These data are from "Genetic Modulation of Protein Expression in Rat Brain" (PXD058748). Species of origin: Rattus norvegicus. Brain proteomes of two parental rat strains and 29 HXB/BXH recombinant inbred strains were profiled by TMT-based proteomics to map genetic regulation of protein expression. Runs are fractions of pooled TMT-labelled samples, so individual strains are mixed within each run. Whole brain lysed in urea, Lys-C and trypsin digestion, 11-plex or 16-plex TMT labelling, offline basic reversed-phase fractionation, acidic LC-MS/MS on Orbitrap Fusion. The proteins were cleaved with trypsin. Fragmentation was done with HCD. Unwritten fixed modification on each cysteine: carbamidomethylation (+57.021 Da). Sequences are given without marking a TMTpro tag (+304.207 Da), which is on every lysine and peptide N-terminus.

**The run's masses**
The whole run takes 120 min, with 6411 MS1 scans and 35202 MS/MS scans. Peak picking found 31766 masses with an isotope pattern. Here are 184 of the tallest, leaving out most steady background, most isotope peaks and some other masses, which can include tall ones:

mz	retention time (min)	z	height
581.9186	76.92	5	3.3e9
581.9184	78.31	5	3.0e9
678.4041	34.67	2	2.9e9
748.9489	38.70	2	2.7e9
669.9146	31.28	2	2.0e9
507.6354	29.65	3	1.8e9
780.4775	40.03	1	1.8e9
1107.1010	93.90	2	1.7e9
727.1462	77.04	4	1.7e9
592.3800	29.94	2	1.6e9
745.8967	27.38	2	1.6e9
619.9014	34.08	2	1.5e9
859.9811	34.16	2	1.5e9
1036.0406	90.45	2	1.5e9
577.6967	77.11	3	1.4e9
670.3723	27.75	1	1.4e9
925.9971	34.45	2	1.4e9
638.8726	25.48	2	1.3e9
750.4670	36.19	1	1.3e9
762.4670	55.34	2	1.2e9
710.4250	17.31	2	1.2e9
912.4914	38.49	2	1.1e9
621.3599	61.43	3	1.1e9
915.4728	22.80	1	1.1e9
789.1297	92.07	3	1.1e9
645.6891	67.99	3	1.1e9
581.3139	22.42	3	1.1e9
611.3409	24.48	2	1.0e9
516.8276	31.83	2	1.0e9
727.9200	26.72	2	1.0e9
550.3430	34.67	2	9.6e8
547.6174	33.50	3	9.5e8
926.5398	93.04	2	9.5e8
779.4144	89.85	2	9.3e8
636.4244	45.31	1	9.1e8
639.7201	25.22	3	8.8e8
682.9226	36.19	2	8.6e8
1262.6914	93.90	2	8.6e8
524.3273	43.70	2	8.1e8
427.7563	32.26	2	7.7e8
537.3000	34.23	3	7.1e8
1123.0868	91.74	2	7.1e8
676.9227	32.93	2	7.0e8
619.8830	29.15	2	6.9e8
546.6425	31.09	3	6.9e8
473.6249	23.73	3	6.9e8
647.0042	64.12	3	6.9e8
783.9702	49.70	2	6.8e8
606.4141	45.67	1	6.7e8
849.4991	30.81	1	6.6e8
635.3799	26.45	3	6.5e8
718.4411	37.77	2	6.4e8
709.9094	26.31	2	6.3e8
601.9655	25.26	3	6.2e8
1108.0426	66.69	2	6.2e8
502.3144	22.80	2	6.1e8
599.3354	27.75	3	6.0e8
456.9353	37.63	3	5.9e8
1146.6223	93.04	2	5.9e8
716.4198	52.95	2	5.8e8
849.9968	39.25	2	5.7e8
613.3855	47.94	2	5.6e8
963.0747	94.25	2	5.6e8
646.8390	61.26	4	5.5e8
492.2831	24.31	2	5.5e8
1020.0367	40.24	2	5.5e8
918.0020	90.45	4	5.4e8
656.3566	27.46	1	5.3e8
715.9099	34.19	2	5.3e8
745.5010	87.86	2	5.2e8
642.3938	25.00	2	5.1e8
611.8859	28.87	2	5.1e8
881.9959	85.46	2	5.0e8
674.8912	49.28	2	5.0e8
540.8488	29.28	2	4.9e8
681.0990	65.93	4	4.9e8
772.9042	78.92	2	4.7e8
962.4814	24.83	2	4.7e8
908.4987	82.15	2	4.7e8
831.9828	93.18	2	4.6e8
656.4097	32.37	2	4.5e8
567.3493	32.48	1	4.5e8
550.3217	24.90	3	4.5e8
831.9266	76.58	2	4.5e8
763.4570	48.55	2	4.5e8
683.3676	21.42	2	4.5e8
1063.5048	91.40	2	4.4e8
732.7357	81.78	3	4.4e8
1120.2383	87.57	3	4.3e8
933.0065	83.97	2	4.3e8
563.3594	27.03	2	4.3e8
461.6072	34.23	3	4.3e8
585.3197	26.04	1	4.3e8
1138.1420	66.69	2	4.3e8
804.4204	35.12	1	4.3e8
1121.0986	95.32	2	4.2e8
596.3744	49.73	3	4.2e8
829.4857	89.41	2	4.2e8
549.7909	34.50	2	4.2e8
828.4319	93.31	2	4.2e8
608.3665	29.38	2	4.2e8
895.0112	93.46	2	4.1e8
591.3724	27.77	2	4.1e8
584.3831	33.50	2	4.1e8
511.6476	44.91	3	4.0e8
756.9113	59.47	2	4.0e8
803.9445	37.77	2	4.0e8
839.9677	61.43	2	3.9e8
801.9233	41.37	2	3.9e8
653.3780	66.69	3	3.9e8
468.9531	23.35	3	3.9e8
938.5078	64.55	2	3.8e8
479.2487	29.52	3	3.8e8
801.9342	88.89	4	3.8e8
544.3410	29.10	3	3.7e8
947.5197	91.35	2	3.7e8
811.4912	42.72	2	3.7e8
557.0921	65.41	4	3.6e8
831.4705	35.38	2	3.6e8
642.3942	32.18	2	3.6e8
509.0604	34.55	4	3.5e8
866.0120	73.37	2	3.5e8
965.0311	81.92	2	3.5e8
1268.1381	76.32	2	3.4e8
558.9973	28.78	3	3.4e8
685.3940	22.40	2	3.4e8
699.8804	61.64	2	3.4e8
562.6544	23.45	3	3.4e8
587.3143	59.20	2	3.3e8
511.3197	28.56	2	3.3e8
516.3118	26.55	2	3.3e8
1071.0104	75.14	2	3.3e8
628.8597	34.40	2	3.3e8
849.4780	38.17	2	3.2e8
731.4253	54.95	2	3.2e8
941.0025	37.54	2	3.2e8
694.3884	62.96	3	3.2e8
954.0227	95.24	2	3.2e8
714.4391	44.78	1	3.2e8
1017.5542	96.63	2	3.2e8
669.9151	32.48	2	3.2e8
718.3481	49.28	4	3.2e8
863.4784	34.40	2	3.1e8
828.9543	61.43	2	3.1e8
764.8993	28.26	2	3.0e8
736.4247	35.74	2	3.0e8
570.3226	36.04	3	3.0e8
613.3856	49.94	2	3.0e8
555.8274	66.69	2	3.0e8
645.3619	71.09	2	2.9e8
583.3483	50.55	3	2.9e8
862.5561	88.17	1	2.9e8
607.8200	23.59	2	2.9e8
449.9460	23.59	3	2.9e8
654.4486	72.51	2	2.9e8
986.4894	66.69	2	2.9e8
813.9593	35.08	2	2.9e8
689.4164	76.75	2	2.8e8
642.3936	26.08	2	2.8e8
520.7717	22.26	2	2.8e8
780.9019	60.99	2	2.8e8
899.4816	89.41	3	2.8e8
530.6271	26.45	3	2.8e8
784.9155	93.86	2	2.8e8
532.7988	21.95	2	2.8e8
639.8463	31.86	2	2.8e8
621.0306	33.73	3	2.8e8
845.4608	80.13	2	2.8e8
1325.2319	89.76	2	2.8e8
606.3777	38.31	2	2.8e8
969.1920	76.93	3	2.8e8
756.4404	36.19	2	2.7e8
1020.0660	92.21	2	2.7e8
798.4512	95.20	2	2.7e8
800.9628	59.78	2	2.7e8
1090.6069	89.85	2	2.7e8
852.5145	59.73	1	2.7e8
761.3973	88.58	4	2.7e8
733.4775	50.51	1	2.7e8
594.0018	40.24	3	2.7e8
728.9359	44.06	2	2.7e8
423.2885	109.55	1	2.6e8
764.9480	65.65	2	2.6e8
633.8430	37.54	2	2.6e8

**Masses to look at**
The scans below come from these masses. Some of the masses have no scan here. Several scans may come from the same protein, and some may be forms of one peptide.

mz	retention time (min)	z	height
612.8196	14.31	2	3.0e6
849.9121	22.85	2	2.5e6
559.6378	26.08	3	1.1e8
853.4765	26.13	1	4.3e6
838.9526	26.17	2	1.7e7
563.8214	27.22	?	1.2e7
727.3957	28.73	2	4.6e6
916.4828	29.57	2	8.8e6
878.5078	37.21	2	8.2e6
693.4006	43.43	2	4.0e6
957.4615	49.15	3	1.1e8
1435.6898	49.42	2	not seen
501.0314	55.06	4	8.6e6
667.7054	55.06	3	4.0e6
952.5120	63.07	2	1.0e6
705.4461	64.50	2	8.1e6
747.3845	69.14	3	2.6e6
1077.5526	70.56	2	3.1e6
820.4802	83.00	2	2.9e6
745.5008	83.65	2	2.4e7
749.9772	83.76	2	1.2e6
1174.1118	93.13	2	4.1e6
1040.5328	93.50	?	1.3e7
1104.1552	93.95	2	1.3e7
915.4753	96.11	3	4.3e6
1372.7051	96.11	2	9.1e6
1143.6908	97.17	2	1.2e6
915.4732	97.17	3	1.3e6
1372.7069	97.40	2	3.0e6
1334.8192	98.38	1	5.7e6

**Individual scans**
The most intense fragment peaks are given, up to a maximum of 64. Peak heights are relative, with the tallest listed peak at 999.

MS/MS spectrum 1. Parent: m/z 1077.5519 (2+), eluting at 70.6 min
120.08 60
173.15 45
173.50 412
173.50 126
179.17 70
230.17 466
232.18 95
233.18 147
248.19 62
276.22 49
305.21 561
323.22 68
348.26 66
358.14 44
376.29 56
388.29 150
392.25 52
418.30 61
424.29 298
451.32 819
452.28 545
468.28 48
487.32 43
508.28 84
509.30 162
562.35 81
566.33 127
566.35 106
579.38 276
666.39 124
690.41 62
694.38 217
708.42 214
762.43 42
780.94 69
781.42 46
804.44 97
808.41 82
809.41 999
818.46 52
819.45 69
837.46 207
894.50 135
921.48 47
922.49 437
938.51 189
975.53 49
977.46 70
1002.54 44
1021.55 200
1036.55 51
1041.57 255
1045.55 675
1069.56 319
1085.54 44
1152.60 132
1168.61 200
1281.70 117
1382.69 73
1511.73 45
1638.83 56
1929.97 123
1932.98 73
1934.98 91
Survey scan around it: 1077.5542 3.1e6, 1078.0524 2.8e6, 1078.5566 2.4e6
Putative peptide: FGGQDIFM(+15.99)TEEQK (prob. 99%)
Source protein: Sodium channel protein type 2 subunit alpha (Scn2a, P04775) (or a close relative)
Fragment matches:
mz,ion
809.41,b5
451.32,y1
1045.55,precursor-CH4SO 2+
305.21,tag ion
452.28,b1
922.49,b6
1069.56,b7
424.29,a1
579.38,y2
1041.57,a7
694.38,b4
708.42,y3
837.46,y4
1021.55,y6-CH4SO
1168.61,y7-CH4SO
938.51,y5
509.30,b2
894.50,a6
1152.60,b8-CH4SO
566.33,b3
666.39,a4
1281.70,y8-CH4SO
562.35,y2-NH3
1382.69,b10-CH4SO
819.45,y4-H2O
690.41,y3-H2O
120.08,F immonium
1638.83,y12-CH4SO
921.48,y5-NH3
781.42,a5
1511.73,b11-CH4SO
1085.54,y6
358.14,GGQD internal

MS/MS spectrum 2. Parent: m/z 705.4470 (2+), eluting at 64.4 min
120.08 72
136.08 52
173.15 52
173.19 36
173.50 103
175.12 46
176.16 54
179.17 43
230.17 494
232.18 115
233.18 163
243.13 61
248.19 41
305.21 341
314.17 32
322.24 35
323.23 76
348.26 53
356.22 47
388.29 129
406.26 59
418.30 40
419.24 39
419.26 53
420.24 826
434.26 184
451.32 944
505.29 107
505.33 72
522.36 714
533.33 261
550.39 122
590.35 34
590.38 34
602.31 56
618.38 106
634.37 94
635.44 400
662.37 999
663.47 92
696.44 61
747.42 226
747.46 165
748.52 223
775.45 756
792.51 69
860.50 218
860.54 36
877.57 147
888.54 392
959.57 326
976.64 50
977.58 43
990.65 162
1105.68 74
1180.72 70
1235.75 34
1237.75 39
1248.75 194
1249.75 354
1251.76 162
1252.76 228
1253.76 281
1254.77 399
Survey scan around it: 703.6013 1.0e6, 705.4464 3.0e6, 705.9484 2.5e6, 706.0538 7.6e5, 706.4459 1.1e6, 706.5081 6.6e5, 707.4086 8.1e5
Putative peptide: DLELLAK (prob. 85%); else DIEIIAK (prob. 15%)
Mass alone cannot separate the I and L versions.
Source protein: Ecotropic viral integration site 5 (Evi5, A0A8I5ZM01)
Fragment matches for the first candidate:
mz,ion
662.37,b3
451.32,y1
420.24,b1
775.45,b4
522.36,y2
635.44,y3
888.54,b5
305.21,tag ion
959.57,b6
533.33,b2
748.52,y4
747.46,a4
990.65,y6
877.57,y5
634.37,a3
505.33,a2
243.13,LE internal
696.44,precursor-H2O 2+
356.22,LEL internal
860.54,y5-NH3

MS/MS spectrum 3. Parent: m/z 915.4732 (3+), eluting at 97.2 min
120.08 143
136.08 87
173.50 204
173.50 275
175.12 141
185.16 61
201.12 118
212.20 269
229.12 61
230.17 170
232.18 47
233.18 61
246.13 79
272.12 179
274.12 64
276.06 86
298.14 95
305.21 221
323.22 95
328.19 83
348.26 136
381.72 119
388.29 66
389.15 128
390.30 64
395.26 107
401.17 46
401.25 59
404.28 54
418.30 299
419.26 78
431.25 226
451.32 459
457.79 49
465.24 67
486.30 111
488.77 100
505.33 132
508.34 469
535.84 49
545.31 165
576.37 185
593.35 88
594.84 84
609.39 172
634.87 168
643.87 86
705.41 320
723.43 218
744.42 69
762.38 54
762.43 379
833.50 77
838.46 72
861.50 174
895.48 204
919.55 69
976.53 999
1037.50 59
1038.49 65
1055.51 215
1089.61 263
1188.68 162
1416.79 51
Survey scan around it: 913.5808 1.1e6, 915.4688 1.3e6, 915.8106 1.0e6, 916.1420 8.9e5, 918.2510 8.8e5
Putative peptide: ISAEGVDIVLDCLCGDNTGK (prob. 99%)
Source protein: Vesicle amine transport 1-like (Vat1l, M0R3N4)
Fragment matches:
mz,ion
976.53,b7
508.34,y2
451.32,y1
762.43,b5
705.41,b4
418.30,b1
1089.61,b8
305.21,tag ion
723.43,y4
1055.51,y7
895.48,y6
576.37,b3
272.12,GVD internal
861.50,b6
609.39,y3
1188.68,b9
505.33,b2
389.15,LDC internal
201.12,DI-CO internal
276.06,DC internal
328.19,VDI internal
246.13,CL-CO internal
833.50,a6
838.46,y5
744.42,b5-H2O
1038.49,y7-NH3
274.12,CL internal
390.30,a1
229.12,DI internal
1037.50,y7-H2O
1416.79,b11
401.17,EGVD internal

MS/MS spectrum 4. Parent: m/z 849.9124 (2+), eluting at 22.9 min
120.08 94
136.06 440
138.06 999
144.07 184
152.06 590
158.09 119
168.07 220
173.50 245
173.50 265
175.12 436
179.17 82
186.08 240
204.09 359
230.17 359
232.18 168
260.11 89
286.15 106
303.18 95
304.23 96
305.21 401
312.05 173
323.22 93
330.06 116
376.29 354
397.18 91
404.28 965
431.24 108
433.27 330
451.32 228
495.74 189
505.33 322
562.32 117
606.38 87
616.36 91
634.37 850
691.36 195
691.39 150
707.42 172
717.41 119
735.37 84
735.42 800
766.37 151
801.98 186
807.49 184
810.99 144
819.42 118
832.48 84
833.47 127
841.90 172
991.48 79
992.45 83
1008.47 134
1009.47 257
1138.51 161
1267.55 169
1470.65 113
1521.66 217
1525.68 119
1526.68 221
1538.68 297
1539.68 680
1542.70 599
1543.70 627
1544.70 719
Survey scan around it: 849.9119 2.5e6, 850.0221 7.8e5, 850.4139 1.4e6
Putative peptide: QEEQNGFMQQR (prob. 90%)
Source protein: Protein piccolo (Pclo, Q9JKS6)
Fragment matches:
mz,ion
175.12,y1
305.21,tag ion
433.27,b1
691.36,b3
766.37,y6
1008.47,y8
158.09,y1-NH3
819.42,b4
562.32,b2
431.24,y3
286.15,y2-NH3
303.18,y2
120.08,F immonium

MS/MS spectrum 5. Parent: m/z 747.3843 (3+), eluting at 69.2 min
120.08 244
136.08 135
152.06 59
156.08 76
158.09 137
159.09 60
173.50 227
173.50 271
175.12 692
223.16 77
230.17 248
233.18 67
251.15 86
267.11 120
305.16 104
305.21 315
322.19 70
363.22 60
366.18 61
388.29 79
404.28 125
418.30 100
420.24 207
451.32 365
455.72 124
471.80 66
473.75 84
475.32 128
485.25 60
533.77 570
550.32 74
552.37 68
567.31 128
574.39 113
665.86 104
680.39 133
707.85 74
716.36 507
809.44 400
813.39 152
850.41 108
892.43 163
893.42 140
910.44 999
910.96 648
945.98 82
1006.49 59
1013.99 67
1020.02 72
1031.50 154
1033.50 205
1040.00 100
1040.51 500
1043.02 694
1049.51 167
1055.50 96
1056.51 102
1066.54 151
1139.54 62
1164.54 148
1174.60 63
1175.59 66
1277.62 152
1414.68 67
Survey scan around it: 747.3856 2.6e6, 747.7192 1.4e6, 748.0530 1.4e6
Putative peptide: DFIEHLDRPPGSSYFR (prob. 99%)
Source protein: Rab-like protein 6 (Rabl6, A6JT87)
Fragment matches:
mz,ion
910.44,y8
175.12,y1
910.96,y15 2+
533.77,y9 2+
716.36,y12 2+
809.44,b4
305.21,tag ion
120.08,F immonium
420.24,b1
1049.51,y9-NH3
892.43,y8-H2O
813.39,y7
1277.62,y11-NH3
1066.54,y9
1164.54,y10-NH3
893.42,y8-NH3
158.09,y1-NH3
136.08,Y immonium
680.39,b3
567.31,b2
455.72,y8 2+
267.11,EH internal
665.86,b8 2+
305.16,y2-NH3
251.15,HL internal
473.75,b5 2+
223.16,HL-CO internal
707.85,y12-NH3 2+
322.19,y2
1414.68,y12-NH3
1174.60,b7
366.18,HLD internal
485.25,y3

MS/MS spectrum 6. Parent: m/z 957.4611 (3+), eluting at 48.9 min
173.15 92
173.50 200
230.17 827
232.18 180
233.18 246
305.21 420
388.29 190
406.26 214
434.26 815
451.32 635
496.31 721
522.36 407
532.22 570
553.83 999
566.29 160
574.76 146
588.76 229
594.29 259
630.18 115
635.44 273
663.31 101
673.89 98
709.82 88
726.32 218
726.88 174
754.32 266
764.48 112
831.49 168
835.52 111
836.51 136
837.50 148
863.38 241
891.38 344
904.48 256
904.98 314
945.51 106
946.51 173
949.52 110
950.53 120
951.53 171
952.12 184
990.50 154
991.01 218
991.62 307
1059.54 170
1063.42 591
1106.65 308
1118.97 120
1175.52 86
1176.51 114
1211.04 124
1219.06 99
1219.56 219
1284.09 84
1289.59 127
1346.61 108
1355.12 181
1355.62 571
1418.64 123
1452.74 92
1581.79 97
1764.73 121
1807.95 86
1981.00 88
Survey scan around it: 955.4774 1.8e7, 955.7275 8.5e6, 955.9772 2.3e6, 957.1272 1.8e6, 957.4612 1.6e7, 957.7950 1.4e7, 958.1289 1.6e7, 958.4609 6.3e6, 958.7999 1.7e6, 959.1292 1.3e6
Putative peptide: ECCHGDLLECADDRAELAK (prob. 99%)
Source protein: Albumin (Alb, P02770)
Fragment matches:
mz,ion
553.83,y7 2+
434.26,b1
496.31,y6 2+
451.32,y1
1063.42,b6
532.22,b6 2+
305.21,tag ion
522.36,y2
891.38,b4
904.98,y13 2+ isotope
1106.65,y7
991.62,y6
635.44,y3
754.32,b3
594.29,b2
904.48,y13 2+
863.38,a4
588.76,b7 2+
1219.56,y18 2+ isotope
991.01,y15 2+ isotope
726.32,a3
406.26,a1
726.88,y10 2+
566.29,a2
990.50,y15 2+
1289.59,b8
1418.64,b9
1764.73,b12
1176.51,b7
764.48,y4
835.52,y5
1219.06,y18 2+
1581.79,y11
1452.74,y10
709.82,b9 2+
1807.95,y13

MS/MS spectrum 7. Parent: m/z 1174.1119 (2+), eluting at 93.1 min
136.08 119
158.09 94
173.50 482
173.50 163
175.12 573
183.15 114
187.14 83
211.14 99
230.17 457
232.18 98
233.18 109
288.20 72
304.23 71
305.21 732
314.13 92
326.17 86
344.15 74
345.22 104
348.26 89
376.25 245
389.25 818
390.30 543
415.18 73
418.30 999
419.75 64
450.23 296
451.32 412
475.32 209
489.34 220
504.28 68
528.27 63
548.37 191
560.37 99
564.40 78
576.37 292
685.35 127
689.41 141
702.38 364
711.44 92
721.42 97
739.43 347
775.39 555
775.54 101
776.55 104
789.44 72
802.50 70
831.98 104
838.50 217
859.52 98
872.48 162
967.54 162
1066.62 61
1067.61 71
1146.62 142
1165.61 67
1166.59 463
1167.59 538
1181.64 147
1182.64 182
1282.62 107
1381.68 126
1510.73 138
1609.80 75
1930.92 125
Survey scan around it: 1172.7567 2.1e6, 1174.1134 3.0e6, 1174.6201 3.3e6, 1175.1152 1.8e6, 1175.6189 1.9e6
Putative peptide: IGTYVEVDMYGLPTDTIR (prob. 99%)
Source protein: 1-phosphatidylinositol 4,5-bisphosphate phosphodiesterase beta-4 (Plcb4, Q9QW07)
Fragment matches:
mz,ion
418.30,b1
389.25,y3
305.21,tag ion
175.12,y1
390.30,a1
1167.59,y10 isotope
1166.59,y10
702.38,y6
739.43,b4
576.37,b3
838.50,b5
475.32,b2
548.37,a3
1182.64,b8 isotope
872.48,y8
967.54,b6
1181.64,b8
685.35,y6-NH3
136.08,Y immonium
183.15,LP-CO internal
211.14,LP internal
721.42,b4-H2O
158.09,y1-NH3
314.13,PTD internal
711.44,a4
344.15,EVD internal
415.18,PTDT internal
288.20,y2
1067.61,b7 isotope
504.28,y4
528.27,PTDTI internal
1066.62,b7

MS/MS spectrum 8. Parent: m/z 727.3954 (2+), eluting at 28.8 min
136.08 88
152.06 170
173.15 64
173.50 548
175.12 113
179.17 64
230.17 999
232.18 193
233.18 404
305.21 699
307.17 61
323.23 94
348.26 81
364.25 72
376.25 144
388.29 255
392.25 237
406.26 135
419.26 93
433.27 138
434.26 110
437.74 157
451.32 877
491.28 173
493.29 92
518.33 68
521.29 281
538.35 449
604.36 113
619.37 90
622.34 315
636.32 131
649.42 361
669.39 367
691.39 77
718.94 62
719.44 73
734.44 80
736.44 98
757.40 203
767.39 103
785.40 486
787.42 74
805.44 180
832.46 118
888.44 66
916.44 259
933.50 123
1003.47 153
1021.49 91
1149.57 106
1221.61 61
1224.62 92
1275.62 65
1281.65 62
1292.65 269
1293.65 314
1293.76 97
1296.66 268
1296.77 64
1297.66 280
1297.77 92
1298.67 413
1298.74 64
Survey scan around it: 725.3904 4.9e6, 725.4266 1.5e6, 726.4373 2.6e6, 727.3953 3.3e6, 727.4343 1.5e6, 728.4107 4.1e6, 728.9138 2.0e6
Putative peptide: ESTYMSK (prob. 30%); else ESTYSMK (prob. 15%)
The order of two neighbouring residues is in doubt.
Fragment matches for the first candidate:
mz,ion
451.32,y1
305.21,tag ion
785.40,b4
538.35,y2
669.39,y3
622.34,b3
521.29,b2
916.44,b5
757.40,a4
1003.47,b6
406.26,a1
933.50,y5
832.46,y4
434.26,b1
767.39,b4-H2O
493.29,a2
136.08,Y immonium
888.44,a5

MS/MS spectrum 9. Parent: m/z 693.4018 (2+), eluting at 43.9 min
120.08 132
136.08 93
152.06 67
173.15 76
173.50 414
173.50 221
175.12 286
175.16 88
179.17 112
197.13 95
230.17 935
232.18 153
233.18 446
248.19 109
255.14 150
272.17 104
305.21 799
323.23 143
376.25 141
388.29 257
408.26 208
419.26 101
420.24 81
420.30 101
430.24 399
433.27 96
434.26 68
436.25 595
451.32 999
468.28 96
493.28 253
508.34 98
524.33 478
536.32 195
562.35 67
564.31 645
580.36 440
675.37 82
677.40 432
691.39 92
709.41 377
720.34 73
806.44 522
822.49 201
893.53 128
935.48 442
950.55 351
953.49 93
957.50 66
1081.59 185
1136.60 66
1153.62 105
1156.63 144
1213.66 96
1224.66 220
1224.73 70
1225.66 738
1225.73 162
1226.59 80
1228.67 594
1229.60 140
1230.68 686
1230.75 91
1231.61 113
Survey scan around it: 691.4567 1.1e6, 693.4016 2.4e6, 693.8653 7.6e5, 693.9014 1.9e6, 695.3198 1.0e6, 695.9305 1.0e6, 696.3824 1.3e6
Putative peptide: MGALEEK (prob. 99%)
Source protein: Liprin-alpha-3 (Ppfia3, Q91Z79)
Fragment matches:
mz,ion
451.32,y1
305.21,tag ion
564.31,b3
436.25,b1
806.44,b5
935.48,b6
580.36,y2
677.40,b4
709.41,y3
950.55,y6
493.28,b2
408.26,a1
822.49,y4
536.32,a3
893.53,y5
691.39,y3-H2O
562.35,y2-H2O

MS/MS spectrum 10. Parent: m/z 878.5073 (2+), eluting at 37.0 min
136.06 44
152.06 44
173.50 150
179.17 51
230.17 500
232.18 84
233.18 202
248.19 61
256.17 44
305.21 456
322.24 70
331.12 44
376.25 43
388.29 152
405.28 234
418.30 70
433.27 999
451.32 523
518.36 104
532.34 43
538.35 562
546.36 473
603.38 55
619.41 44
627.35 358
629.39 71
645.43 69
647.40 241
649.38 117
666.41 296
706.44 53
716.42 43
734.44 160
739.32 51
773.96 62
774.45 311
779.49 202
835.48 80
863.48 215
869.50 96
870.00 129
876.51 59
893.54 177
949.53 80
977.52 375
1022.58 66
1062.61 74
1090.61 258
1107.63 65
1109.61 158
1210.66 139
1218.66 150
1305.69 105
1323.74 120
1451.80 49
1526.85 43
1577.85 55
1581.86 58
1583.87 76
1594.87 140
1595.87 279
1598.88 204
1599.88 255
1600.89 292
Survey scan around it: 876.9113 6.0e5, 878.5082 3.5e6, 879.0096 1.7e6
Putative peptide: QLTSENLQSK (prob. 99%)
Source protein: Electron transfer flavoprotein-ubiquinone oxidoreductase, mitochondrial (Etfdh, Q6UPE1)
Fragment matches:
mz,ion
433.27,b1
538.35,y2
451.32,y1
546.36,b2
305.21,tag ion
977.52,b6
666.41,y3
1090.61,b7
647.40,b3
405.28,a1
863.48,b5
779.49,y4
893.54,y5
734.44,b4
1109.61,y7
1218.66,b8
1210.66,y8
870.00,precursor-NH3 2+
1323.74,y9
649.38,y3-NH3
1305.69,b9
518.36,a2
869.50,precursor-H2O 2+
835.48,a5
949.53,a6
1062.61,a7
629.39,b3-H2O
1022.58,y6
876.51,y5-NH3
706.44,a4
619.41,a3
331.12,SEN internal
716.42,b4-H2O

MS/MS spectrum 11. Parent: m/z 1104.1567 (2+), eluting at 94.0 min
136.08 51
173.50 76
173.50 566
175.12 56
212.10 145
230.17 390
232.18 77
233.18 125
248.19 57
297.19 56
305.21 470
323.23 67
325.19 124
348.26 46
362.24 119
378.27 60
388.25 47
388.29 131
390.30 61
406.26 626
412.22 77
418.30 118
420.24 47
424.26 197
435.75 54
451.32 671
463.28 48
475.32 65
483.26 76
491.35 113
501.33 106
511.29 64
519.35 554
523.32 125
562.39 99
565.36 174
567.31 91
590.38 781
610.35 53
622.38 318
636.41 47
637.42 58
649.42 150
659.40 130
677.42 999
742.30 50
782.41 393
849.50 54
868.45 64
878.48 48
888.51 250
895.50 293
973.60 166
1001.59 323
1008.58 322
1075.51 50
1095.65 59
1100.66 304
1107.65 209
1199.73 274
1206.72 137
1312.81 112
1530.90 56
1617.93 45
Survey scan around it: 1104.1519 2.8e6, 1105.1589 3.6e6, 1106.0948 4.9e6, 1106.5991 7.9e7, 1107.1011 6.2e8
Putative peptide: TLASPNIVVILCGNK (prob. 99%)
Source protein: Ras-related protein Rab-4B (Rab4b, P51146)
Fragment matches:
mz,ion
677.42,b4
590.38,b3
451.32,y1
406.26,b1
519.35,b2
305.21,tag ion
782.41,y4
1001.59,b7
1008.58,y6
622.38,y3
1100.66,b8
895.50,y5
1199.73,b9
888.51,b6
1107.65,y7
424.26,PNIV internal
565.36,y2
973.60,a7
649.42,a4
212.10,PN internal
1206.72,y8
659.40,b4-H2O
523.32,PNIVV internal
325.19,PNI internal
491.35,a2
1312.81,b10
501.33,b2-H2O
562.39,a3
412.22,SPNI internal
378.27,a1
1095.65,precursor-NH3 2+
1530.90,y11
878.48,y5-NH3
636.41,PNIVVI internal
1617.93,y12

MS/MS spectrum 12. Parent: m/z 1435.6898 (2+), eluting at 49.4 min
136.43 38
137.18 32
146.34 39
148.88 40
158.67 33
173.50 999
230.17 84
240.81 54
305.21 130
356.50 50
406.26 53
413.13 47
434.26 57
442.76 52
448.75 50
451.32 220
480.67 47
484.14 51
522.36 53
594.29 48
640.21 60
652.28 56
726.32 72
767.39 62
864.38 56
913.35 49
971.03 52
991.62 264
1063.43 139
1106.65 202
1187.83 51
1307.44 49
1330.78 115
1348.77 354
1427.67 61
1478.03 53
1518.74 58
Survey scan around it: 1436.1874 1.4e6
Same neutral mass as scan 6, at another charge. The peaks in common include that scan's b1, b2, b6, y1, y2, y6 and y7.
Putative peptide: ECCHGDLLECADDRAELAK (prob. 90%)
Source protein: Albumin (Alb, P02770)
Fragment matches:
mz,ion
991.62,y6
451.32,y1
1106.65,y7
1063.43,b6
305.21,tag ion
726.32,a3
434.26,b1
522.36,y2
406.26,a1
594.29,b2

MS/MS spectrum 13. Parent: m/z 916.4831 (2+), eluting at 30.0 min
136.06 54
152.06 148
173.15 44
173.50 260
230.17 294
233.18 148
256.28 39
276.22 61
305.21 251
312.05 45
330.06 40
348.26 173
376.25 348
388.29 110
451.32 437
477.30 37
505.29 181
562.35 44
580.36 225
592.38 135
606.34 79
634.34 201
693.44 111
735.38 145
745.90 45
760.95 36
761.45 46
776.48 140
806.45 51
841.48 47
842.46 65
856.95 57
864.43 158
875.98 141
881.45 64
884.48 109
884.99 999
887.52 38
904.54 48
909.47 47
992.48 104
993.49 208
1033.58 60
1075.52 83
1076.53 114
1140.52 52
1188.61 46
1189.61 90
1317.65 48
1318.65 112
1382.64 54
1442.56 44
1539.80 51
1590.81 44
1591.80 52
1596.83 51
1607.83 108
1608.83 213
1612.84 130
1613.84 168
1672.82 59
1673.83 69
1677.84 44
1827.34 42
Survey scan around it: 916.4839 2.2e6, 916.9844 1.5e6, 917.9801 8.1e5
Putative peptide: AEETEQM(+15.99)IEK (prob. 99%)
Source protein: Vesicle amine transport 1-like (Vat1l, M0R3N4)
Fragment matches:
mz,ion
451.32,y1
376.25,b1
305.21,tag ion
580.36,y2
634.34,b3
505.29,b2
348.26,a1
864.43,b5
735.38,b4
776.48,y4-CH4SO
693.44,y3
884.48,precursor-CH4SO 2+
992.48,b6
1075.52,b7-CH4SO
606.34,a3
1033.58,y6-CH4SO
904.54,y5-CH4SO
1317.65,b9-CH4SO
1188.61,b8-CH4SO
562.35,y2-H2O
477.30,a2

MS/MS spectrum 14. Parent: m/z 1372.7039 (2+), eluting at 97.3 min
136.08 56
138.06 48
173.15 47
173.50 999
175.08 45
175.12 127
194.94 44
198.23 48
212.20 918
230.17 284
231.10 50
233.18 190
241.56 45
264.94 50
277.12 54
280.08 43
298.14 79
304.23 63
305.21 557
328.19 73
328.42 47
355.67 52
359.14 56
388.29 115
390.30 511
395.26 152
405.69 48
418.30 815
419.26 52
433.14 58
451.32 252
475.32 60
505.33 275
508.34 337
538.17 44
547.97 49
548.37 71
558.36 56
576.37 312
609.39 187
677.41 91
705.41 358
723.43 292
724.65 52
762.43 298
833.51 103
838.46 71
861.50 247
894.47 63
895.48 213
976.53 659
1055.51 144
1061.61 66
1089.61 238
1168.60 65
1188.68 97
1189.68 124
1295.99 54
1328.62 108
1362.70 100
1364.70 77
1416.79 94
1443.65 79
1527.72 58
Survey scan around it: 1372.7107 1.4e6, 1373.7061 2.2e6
Same neutral mass as scan 3, in a different charge state and at about the same time. The peaks in common include scan 3's b11, y1, y2, y3, y4, y5, y6 and y7.
Putative peptide: ISAEGVDIVLDCLCGDNTGK (prob. 99%)
Source protein: Vesicle amine transport 1-like (Vat1l, M0R3N4)
Fragment matches:
mz,ion
418.30,b1
976.53,b7
305.21,tag ion
390.30,a1
705.41,b4
508.34,y2
576.37,b3
762.43,b5
723.43,y4
505.33,b2
451.32,y1
861.50,b6
1089.61,b8
895.48,y6
609.39,y3
1055.51,y7
1189.68,b9 isotope
1328.62,y9
833.51,a6
1188.68,b9
1416.79,b11
677.41,a4
1443.65,y10
328.19,VDI internal
548.37,a3
838.46,y5
1061.61,a8
1168.60,y8
558.36,b3-H2O

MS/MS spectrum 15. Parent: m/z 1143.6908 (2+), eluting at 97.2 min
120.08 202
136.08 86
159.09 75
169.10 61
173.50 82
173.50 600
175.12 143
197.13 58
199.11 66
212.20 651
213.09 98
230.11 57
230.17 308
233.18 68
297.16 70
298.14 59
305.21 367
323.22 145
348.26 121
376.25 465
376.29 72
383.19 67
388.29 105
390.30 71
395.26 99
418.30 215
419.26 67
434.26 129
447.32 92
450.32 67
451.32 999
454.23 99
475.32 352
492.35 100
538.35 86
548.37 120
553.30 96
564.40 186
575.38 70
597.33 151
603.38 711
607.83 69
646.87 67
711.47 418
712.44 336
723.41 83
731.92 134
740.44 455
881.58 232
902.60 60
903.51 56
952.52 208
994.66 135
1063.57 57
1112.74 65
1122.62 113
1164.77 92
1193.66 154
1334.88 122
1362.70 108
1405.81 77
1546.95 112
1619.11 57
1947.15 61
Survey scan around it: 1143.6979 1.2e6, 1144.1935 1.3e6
Putative peptide: AVQHPDGLAVLGIFLK (prob. 99%)
Source protein: Carbonic anhydrase 2 (Ca2, P27139)
Fragment matches:
mz,ion
451.32,y1
603.38,b3
376.25,b1
740.44,b4
711.47,y3
305.21,tag ion
475.32,b2
712.44,a4
881.58,y5
952.52,b6
120.08,F immonium
564.40,y2
1193.66,b9
597.33,b9 2+
994.66,y6
731.92,b12 2+
1334.88,y10
348.26,a1
1122.62,b8
1546.95,y12
454.23,PDGLA internal
213.09,PD internal
553.30,b8-NH3 2+
447.32,a2
1164.77,y8
723.41,b4-NH3
1405.81,b11
575.38,a3
383.19,PDGL internal
646.87,b10 2+

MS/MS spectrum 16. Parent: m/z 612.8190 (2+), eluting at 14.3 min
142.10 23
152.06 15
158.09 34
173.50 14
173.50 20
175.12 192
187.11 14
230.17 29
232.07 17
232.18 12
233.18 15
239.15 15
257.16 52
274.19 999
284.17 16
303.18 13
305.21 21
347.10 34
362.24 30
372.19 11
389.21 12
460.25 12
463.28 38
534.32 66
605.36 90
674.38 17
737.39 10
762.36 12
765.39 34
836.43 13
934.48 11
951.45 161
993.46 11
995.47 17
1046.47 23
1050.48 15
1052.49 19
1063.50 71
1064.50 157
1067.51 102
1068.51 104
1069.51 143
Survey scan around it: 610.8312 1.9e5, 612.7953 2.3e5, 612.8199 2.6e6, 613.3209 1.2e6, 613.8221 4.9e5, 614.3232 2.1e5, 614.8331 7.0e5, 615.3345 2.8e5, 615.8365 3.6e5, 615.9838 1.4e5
Putative peptide: GTAACADVR (prob. 99%)
Source protein: Vacuolar protein sorting-associated protein 52 homolog (Vps52, O55166)
Fragment matches:
mz,ion
274.19,y2
175.12,y1
951.45,b7
605.36,b4
534.32,b3
257.16,y2-NH3
463.28,b2
158.09,y1-NH3
765.39,b5
347.10,CAD internal
362.24,b1
305.21,tag ion
232.07,AC internal
836.43,b6
762.36,y7
460.25,y4
389.21,y3
372.19,y3-NH3
737.39,a5

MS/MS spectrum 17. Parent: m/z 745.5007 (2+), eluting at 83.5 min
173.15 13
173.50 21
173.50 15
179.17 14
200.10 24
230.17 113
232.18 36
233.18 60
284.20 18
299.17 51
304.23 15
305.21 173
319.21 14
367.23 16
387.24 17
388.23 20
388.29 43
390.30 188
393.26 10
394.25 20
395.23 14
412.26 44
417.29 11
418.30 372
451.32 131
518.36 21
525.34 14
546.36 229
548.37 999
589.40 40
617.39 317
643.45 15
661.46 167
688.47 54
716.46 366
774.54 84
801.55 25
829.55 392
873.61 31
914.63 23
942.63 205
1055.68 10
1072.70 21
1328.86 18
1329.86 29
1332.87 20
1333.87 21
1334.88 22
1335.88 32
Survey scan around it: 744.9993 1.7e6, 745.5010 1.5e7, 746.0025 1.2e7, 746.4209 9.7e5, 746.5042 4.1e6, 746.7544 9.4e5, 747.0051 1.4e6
Putative peptide: QLAIVLPK (prob. 70%); else LQAILVPK (prob. 5%)
Fragment matches for the first candidate:
mz,ion
548.37,y2
829.55,b5
617.39,b3
546.36,b2
942.63,b6
305.21,tag ion
661.46,y3
451.32,y1
589.40,a3
873.61,y5
801.55,a5
914.63,a6
518.36,a2
284.20,AIV internal
643.45,y3-H2O

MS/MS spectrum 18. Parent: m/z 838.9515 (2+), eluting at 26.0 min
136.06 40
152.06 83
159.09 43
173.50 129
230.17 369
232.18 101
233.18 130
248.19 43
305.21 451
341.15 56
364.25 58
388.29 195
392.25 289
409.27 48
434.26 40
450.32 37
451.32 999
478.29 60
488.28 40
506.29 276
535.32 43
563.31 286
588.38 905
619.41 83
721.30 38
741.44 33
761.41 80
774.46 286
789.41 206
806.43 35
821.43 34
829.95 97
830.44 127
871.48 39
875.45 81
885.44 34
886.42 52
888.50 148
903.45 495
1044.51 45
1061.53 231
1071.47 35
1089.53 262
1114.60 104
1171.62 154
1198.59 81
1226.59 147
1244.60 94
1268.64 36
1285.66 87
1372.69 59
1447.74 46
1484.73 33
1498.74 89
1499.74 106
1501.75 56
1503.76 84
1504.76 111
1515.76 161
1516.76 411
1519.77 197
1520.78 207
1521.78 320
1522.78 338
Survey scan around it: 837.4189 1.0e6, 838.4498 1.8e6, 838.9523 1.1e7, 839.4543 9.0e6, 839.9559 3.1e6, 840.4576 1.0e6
Putative peptide: SNGPENWHK (prob. 99%)
Source protein: Carbonic anhydrase 2 (Ca2, P27139)
Fragment matches:
mz,ion
451.32,y1
588.38,y2
903.45,b6
305.21,tag ion
392.25,b1
563.31,b3
774.46,y3
506.29,b2
1089.53,b7
1061.53,a7
789.41,b5
1171.62,y7
888.50,y4
1226.59,b8
830.44,precursor-NH3 2+
1114.60,y6
829.95,precursor-H2O 2+
1285.66,y8
875.45,a6
1198.59,a8
761.41,a5
478.29,a2
364.25,a1
341.15,PEN internal
886.42,b6-NH3
159.09,W immonium
535.32,a3
488.28,b2-H2O
871.48,y4-NH3
1268.64,y8-NH3
885.44,b6-H2O

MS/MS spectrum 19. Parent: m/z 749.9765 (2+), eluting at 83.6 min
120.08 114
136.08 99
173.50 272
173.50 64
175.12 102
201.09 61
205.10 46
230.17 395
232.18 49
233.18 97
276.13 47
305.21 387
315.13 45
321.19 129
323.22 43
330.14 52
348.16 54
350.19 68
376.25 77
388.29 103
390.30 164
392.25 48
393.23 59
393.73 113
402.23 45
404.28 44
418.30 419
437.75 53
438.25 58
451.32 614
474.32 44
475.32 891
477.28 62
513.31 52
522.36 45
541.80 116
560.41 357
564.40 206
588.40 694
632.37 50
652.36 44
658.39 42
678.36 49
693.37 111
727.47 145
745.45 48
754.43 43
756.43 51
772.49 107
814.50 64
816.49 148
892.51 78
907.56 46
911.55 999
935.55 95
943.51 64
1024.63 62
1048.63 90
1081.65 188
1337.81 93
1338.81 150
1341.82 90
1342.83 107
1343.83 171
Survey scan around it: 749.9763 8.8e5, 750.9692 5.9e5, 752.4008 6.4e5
Putative peptide: LGLPSYLK (prob. 99%)
Source protein: Protein-serine O-palmitoleoyltransferase porcupine (Porcn, A0A8I5Y6B0)
Fragment matches:
mz,ion
911.55,y5
475.32,b2
588.40,b3
451.32,y1
418.30,b1
305.21,tag ion
560.41,a3
564.40,y2
1081.65,y7
390.30,a1
727.47,y3
772.49,b5
136.08,Y immonium
935.55,b6
1048.63,b7
814.50,y4
1024.63,y6
348.16,PSY internal
330.14,PSY-H2O internal
907.56,a6

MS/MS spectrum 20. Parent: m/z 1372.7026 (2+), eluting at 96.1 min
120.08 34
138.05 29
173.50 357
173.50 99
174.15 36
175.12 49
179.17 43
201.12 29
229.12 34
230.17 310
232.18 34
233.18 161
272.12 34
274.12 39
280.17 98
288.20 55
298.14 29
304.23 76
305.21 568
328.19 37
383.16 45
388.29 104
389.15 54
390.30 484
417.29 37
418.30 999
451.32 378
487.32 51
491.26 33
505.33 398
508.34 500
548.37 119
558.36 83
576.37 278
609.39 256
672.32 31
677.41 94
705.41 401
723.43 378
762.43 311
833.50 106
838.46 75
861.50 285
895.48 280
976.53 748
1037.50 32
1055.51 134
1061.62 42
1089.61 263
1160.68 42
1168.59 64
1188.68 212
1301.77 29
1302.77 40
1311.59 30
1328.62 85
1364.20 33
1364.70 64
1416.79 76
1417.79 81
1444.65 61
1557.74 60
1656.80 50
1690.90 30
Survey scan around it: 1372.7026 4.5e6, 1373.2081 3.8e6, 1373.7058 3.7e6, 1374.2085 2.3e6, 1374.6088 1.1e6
Same precursor as scan 14. The peaks in common include that scan's y2, y3, y4, y5, y6, y7, y8 and y9.
Putative peptide: ISAEGVDIVLDCLCGDNTGK (prob. 99%)
Source protein: Vesicle amine transport 1-like (Vat1l, M0R3N4)
Fragment matches:
mz,ion
418.30,b1
976.53,b7
305.21,tag ion
508.34,y2
390.30,a1
705.41,b4
505.33,b2
451.32,y1
723.43,y4
762.43,b5
861.50,b6
895.48,y6
576.37,b3
1089.61,b8
609.39,y3
1188.68,b9
1055.51,y7
548.37,a3
833.50,a6
677.41,a4
1328.62,y9
558.36,b3-H2O
1417.79,b11 isotope
1416.79,b11
838.46,y5
1364.70,precursor-NH3 2+ isotope
1168.59,y8
389.15,LDC internal
487.32,b2-H2O
1061.62,a8
1160.68,a9
1302.77,b10 isotope
274.12,CL internal
328.19,VDI internal
272.12,GVD internal
229.12,DI internal
1364.20,precursor-NH3 2+
1037.50,y7-H2O
1311.59,y9-NH3
201.12,DI-CO internal
1301.77,b10

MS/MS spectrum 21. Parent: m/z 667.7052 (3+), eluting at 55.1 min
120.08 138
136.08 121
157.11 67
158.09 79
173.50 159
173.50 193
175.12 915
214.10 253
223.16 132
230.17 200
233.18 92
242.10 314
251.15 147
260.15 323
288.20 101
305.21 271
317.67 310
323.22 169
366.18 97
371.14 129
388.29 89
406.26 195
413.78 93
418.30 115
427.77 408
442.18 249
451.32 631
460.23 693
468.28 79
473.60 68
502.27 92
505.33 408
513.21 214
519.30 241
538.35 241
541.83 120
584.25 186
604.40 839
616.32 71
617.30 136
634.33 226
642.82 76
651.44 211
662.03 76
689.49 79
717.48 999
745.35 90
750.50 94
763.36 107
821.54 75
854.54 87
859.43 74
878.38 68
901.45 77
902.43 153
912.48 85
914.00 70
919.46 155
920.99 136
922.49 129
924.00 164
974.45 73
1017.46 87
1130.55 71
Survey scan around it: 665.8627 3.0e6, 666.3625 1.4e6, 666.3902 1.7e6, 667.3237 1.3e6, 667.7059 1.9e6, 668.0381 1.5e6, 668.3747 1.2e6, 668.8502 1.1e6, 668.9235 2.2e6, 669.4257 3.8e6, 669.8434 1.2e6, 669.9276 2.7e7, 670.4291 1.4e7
Putative peptide: TVVLHIDGLDDTSRR (prob. 99%)
Source protein: Armadillo repeat-containing protein 1 (Armc1, A0A9K3Y717)
Fragment matches:
mz,ion
717.48,b4
175.12,y1
604.40,b3
460.23,y8 2+
427.77,b5 2+
505.33,b2
260.15,y4 2+
317.67,y5 2+
305.21,tag ion
519.30,y4
634.33,y5
406.26,b1
919.46,y8
902.43,y8-NH3
251.15,y4-H2O 2+
617.30,y5-NH3
541.83,b7 2+
366.18,y6-H2O 2+
502.27,y4-NH3
854.54,b5
1017.46,y9-NH3
158.09,y1-NH3
689.49,a4
901.45,y8-H2O
642.82,y11 2+
662.03,precursor-NH3 3+
616.32,y5-H2O
1130.55,y10-NH3
914.00,b14 2+
157.11,y1-H2O

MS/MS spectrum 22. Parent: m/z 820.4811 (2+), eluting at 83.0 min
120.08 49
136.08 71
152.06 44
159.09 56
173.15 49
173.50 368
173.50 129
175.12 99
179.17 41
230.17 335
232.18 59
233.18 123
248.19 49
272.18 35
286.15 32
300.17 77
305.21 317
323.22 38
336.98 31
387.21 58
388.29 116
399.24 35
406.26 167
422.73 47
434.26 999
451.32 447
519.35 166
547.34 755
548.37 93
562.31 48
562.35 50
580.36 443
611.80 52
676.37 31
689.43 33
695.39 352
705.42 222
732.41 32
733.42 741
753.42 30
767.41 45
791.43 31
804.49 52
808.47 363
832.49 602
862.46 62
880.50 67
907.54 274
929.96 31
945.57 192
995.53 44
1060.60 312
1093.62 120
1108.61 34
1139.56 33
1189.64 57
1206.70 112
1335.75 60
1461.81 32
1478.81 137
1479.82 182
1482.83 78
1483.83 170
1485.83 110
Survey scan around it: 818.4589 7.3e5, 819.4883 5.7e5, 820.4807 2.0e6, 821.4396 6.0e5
Putative peptide: ELWVIDEK (prob. 99%)
Source protein: Electron transfer flavoprotein-ubiquinone oxidoreductase, mitochondrial (Etfdh, Q6UPE1)
Fragment matches:
mz,ion
434.26,b1
547.34,b2
733.42,b3
832.49,b4
451.32,y1
580.36,y2
808.47,y4
695.39,y3
305.21,tag ion
1060.60,b6
907.54,y5
705.42,a3
945.57,b5
406.26,a1
519.35,a2
1093.62,y6
1206.70,y7
300.17,LW internal
1189.64,b7
159.09,W immonium
804.49,a4
562.35,y2-H2O
399.24,LWV internal
272.18,LW-CO internal
286.15,WV internal

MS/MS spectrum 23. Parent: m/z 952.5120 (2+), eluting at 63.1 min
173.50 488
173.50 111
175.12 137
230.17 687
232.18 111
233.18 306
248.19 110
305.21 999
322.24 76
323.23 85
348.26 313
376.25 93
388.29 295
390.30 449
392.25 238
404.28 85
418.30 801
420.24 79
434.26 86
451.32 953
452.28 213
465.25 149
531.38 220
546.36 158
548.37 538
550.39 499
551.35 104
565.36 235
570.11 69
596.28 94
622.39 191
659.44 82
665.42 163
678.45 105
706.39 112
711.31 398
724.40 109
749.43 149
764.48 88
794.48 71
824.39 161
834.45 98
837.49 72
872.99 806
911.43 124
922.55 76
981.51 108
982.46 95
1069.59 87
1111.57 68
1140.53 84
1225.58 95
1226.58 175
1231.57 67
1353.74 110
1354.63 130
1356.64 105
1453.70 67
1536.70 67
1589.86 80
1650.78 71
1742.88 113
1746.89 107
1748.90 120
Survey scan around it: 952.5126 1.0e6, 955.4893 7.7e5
Putative peptide: CMDLSASAVDVK (prob. 99%)
Source protein: a variant or close relative of Protein piccolo (Pclo, Q9JKS6)
Fragment matches:
mz,ion
305.21,tag ion
451.32,y1
550.39,y2
711.31,b3
665.42,y3
824.39,b4
465.25,b1
1354.63,b10
911.43,b5
982.46,b6
596.28,b2
764.48,y4
1140.53,b8
922.55,y6
1453.70,b11

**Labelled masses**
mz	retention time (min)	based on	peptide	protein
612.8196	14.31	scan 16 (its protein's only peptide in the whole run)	GTAACADVR	Vps52 (rests on one peptide)
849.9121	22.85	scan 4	QEEQNGFMQQR	Pclo
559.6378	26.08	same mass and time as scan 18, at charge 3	SNGPENWHK	Ca2
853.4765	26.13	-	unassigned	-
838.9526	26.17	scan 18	SNGPENWHK	Ca2
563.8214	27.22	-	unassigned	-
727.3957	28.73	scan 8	ESTYMSK (only a guess)	-
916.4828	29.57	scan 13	AEETEQM(+15.99)IEK	Vat1l
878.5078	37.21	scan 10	QLTSENLQSK	Etfdh
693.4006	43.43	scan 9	MGALEEK	Ppfia3
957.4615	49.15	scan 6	ECCHGDLLECADDRAELAK	Alb
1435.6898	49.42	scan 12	ECCHGDLLECADDRAELAK	Alb
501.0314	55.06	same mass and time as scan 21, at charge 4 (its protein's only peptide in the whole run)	TVVLHIDGLDDTSRR	Armc1 (rests on one peptide)
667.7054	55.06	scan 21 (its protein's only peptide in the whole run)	TVVLHIDGLDDTSRR	Armc1 (rests on one peptide)
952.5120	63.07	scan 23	CMDLSASAVDVK	a variant or close relative of Pclo
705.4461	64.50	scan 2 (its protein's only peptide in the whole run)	DLELLAK	Evi5 (rests on one peptide)
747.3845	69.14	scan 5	DFIEHLDRPPGSSYFR	Rabl6
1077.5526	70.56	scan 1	FGGQDIFM(+15.99)TEEQK	Scn2a (or a close relative)
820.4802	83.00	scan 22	ELWVIDEK	Etfdh
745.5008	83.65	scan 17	QLAIVLPK (uncertain)	-
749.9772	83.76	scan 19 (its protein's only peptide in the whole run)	LGLPSYLK	Porcn (rests on one peptide)
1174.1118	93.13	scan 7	IGTYVEVDMYGLPTDTIR	Plcb4
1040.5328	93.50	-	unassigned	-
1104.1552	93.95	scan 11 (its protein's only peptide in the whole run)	TLASPNIVVILCGNK	Rab4b (rests on one peptide)
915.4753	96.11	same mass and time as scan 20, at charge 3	ISAEGVDIVLDCLCGDNTGK	Vat1l
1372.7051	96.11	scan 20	ISAEGVDIVLDCLCGDNTGK	Vat1l
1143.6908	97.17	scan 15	AVQHPDGLAVLGIFLK	Ca2
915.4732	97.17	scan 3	ISAEGVDIVLDCLCGDNTGK	Vat1l
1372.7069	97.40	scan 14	ISAEGVDIVLDCLCGDNTGK	Vat1l
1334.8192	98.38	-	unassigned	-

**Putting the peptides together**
- Scans 3, 13, 14 and 20: 2 peptides of Vesicle amine transport 1-like (Vat1l, M0R3N4). These scans cover residues 9-18 and 240-259 of its 417 residues.
- Scans 4 and 23: 2 peptides of Protein piccolo (Pclo, Q9JKS6) or of its close relatives.
- Scans 10 and 22: 2 peptides of Electron transfer flavoprotein-ubiquinone oxidoreductase, mitochondrial (Etfdh, Q6UPE1). These scans cover residues 276-283 and 416-425 of its 616 residues.
- Scans 15 and 18: 2 peptides of Carbonic anhydrase 2 (Ca2, P27139). These scans cover residues 10-18 and 133-148 of its 260 residues.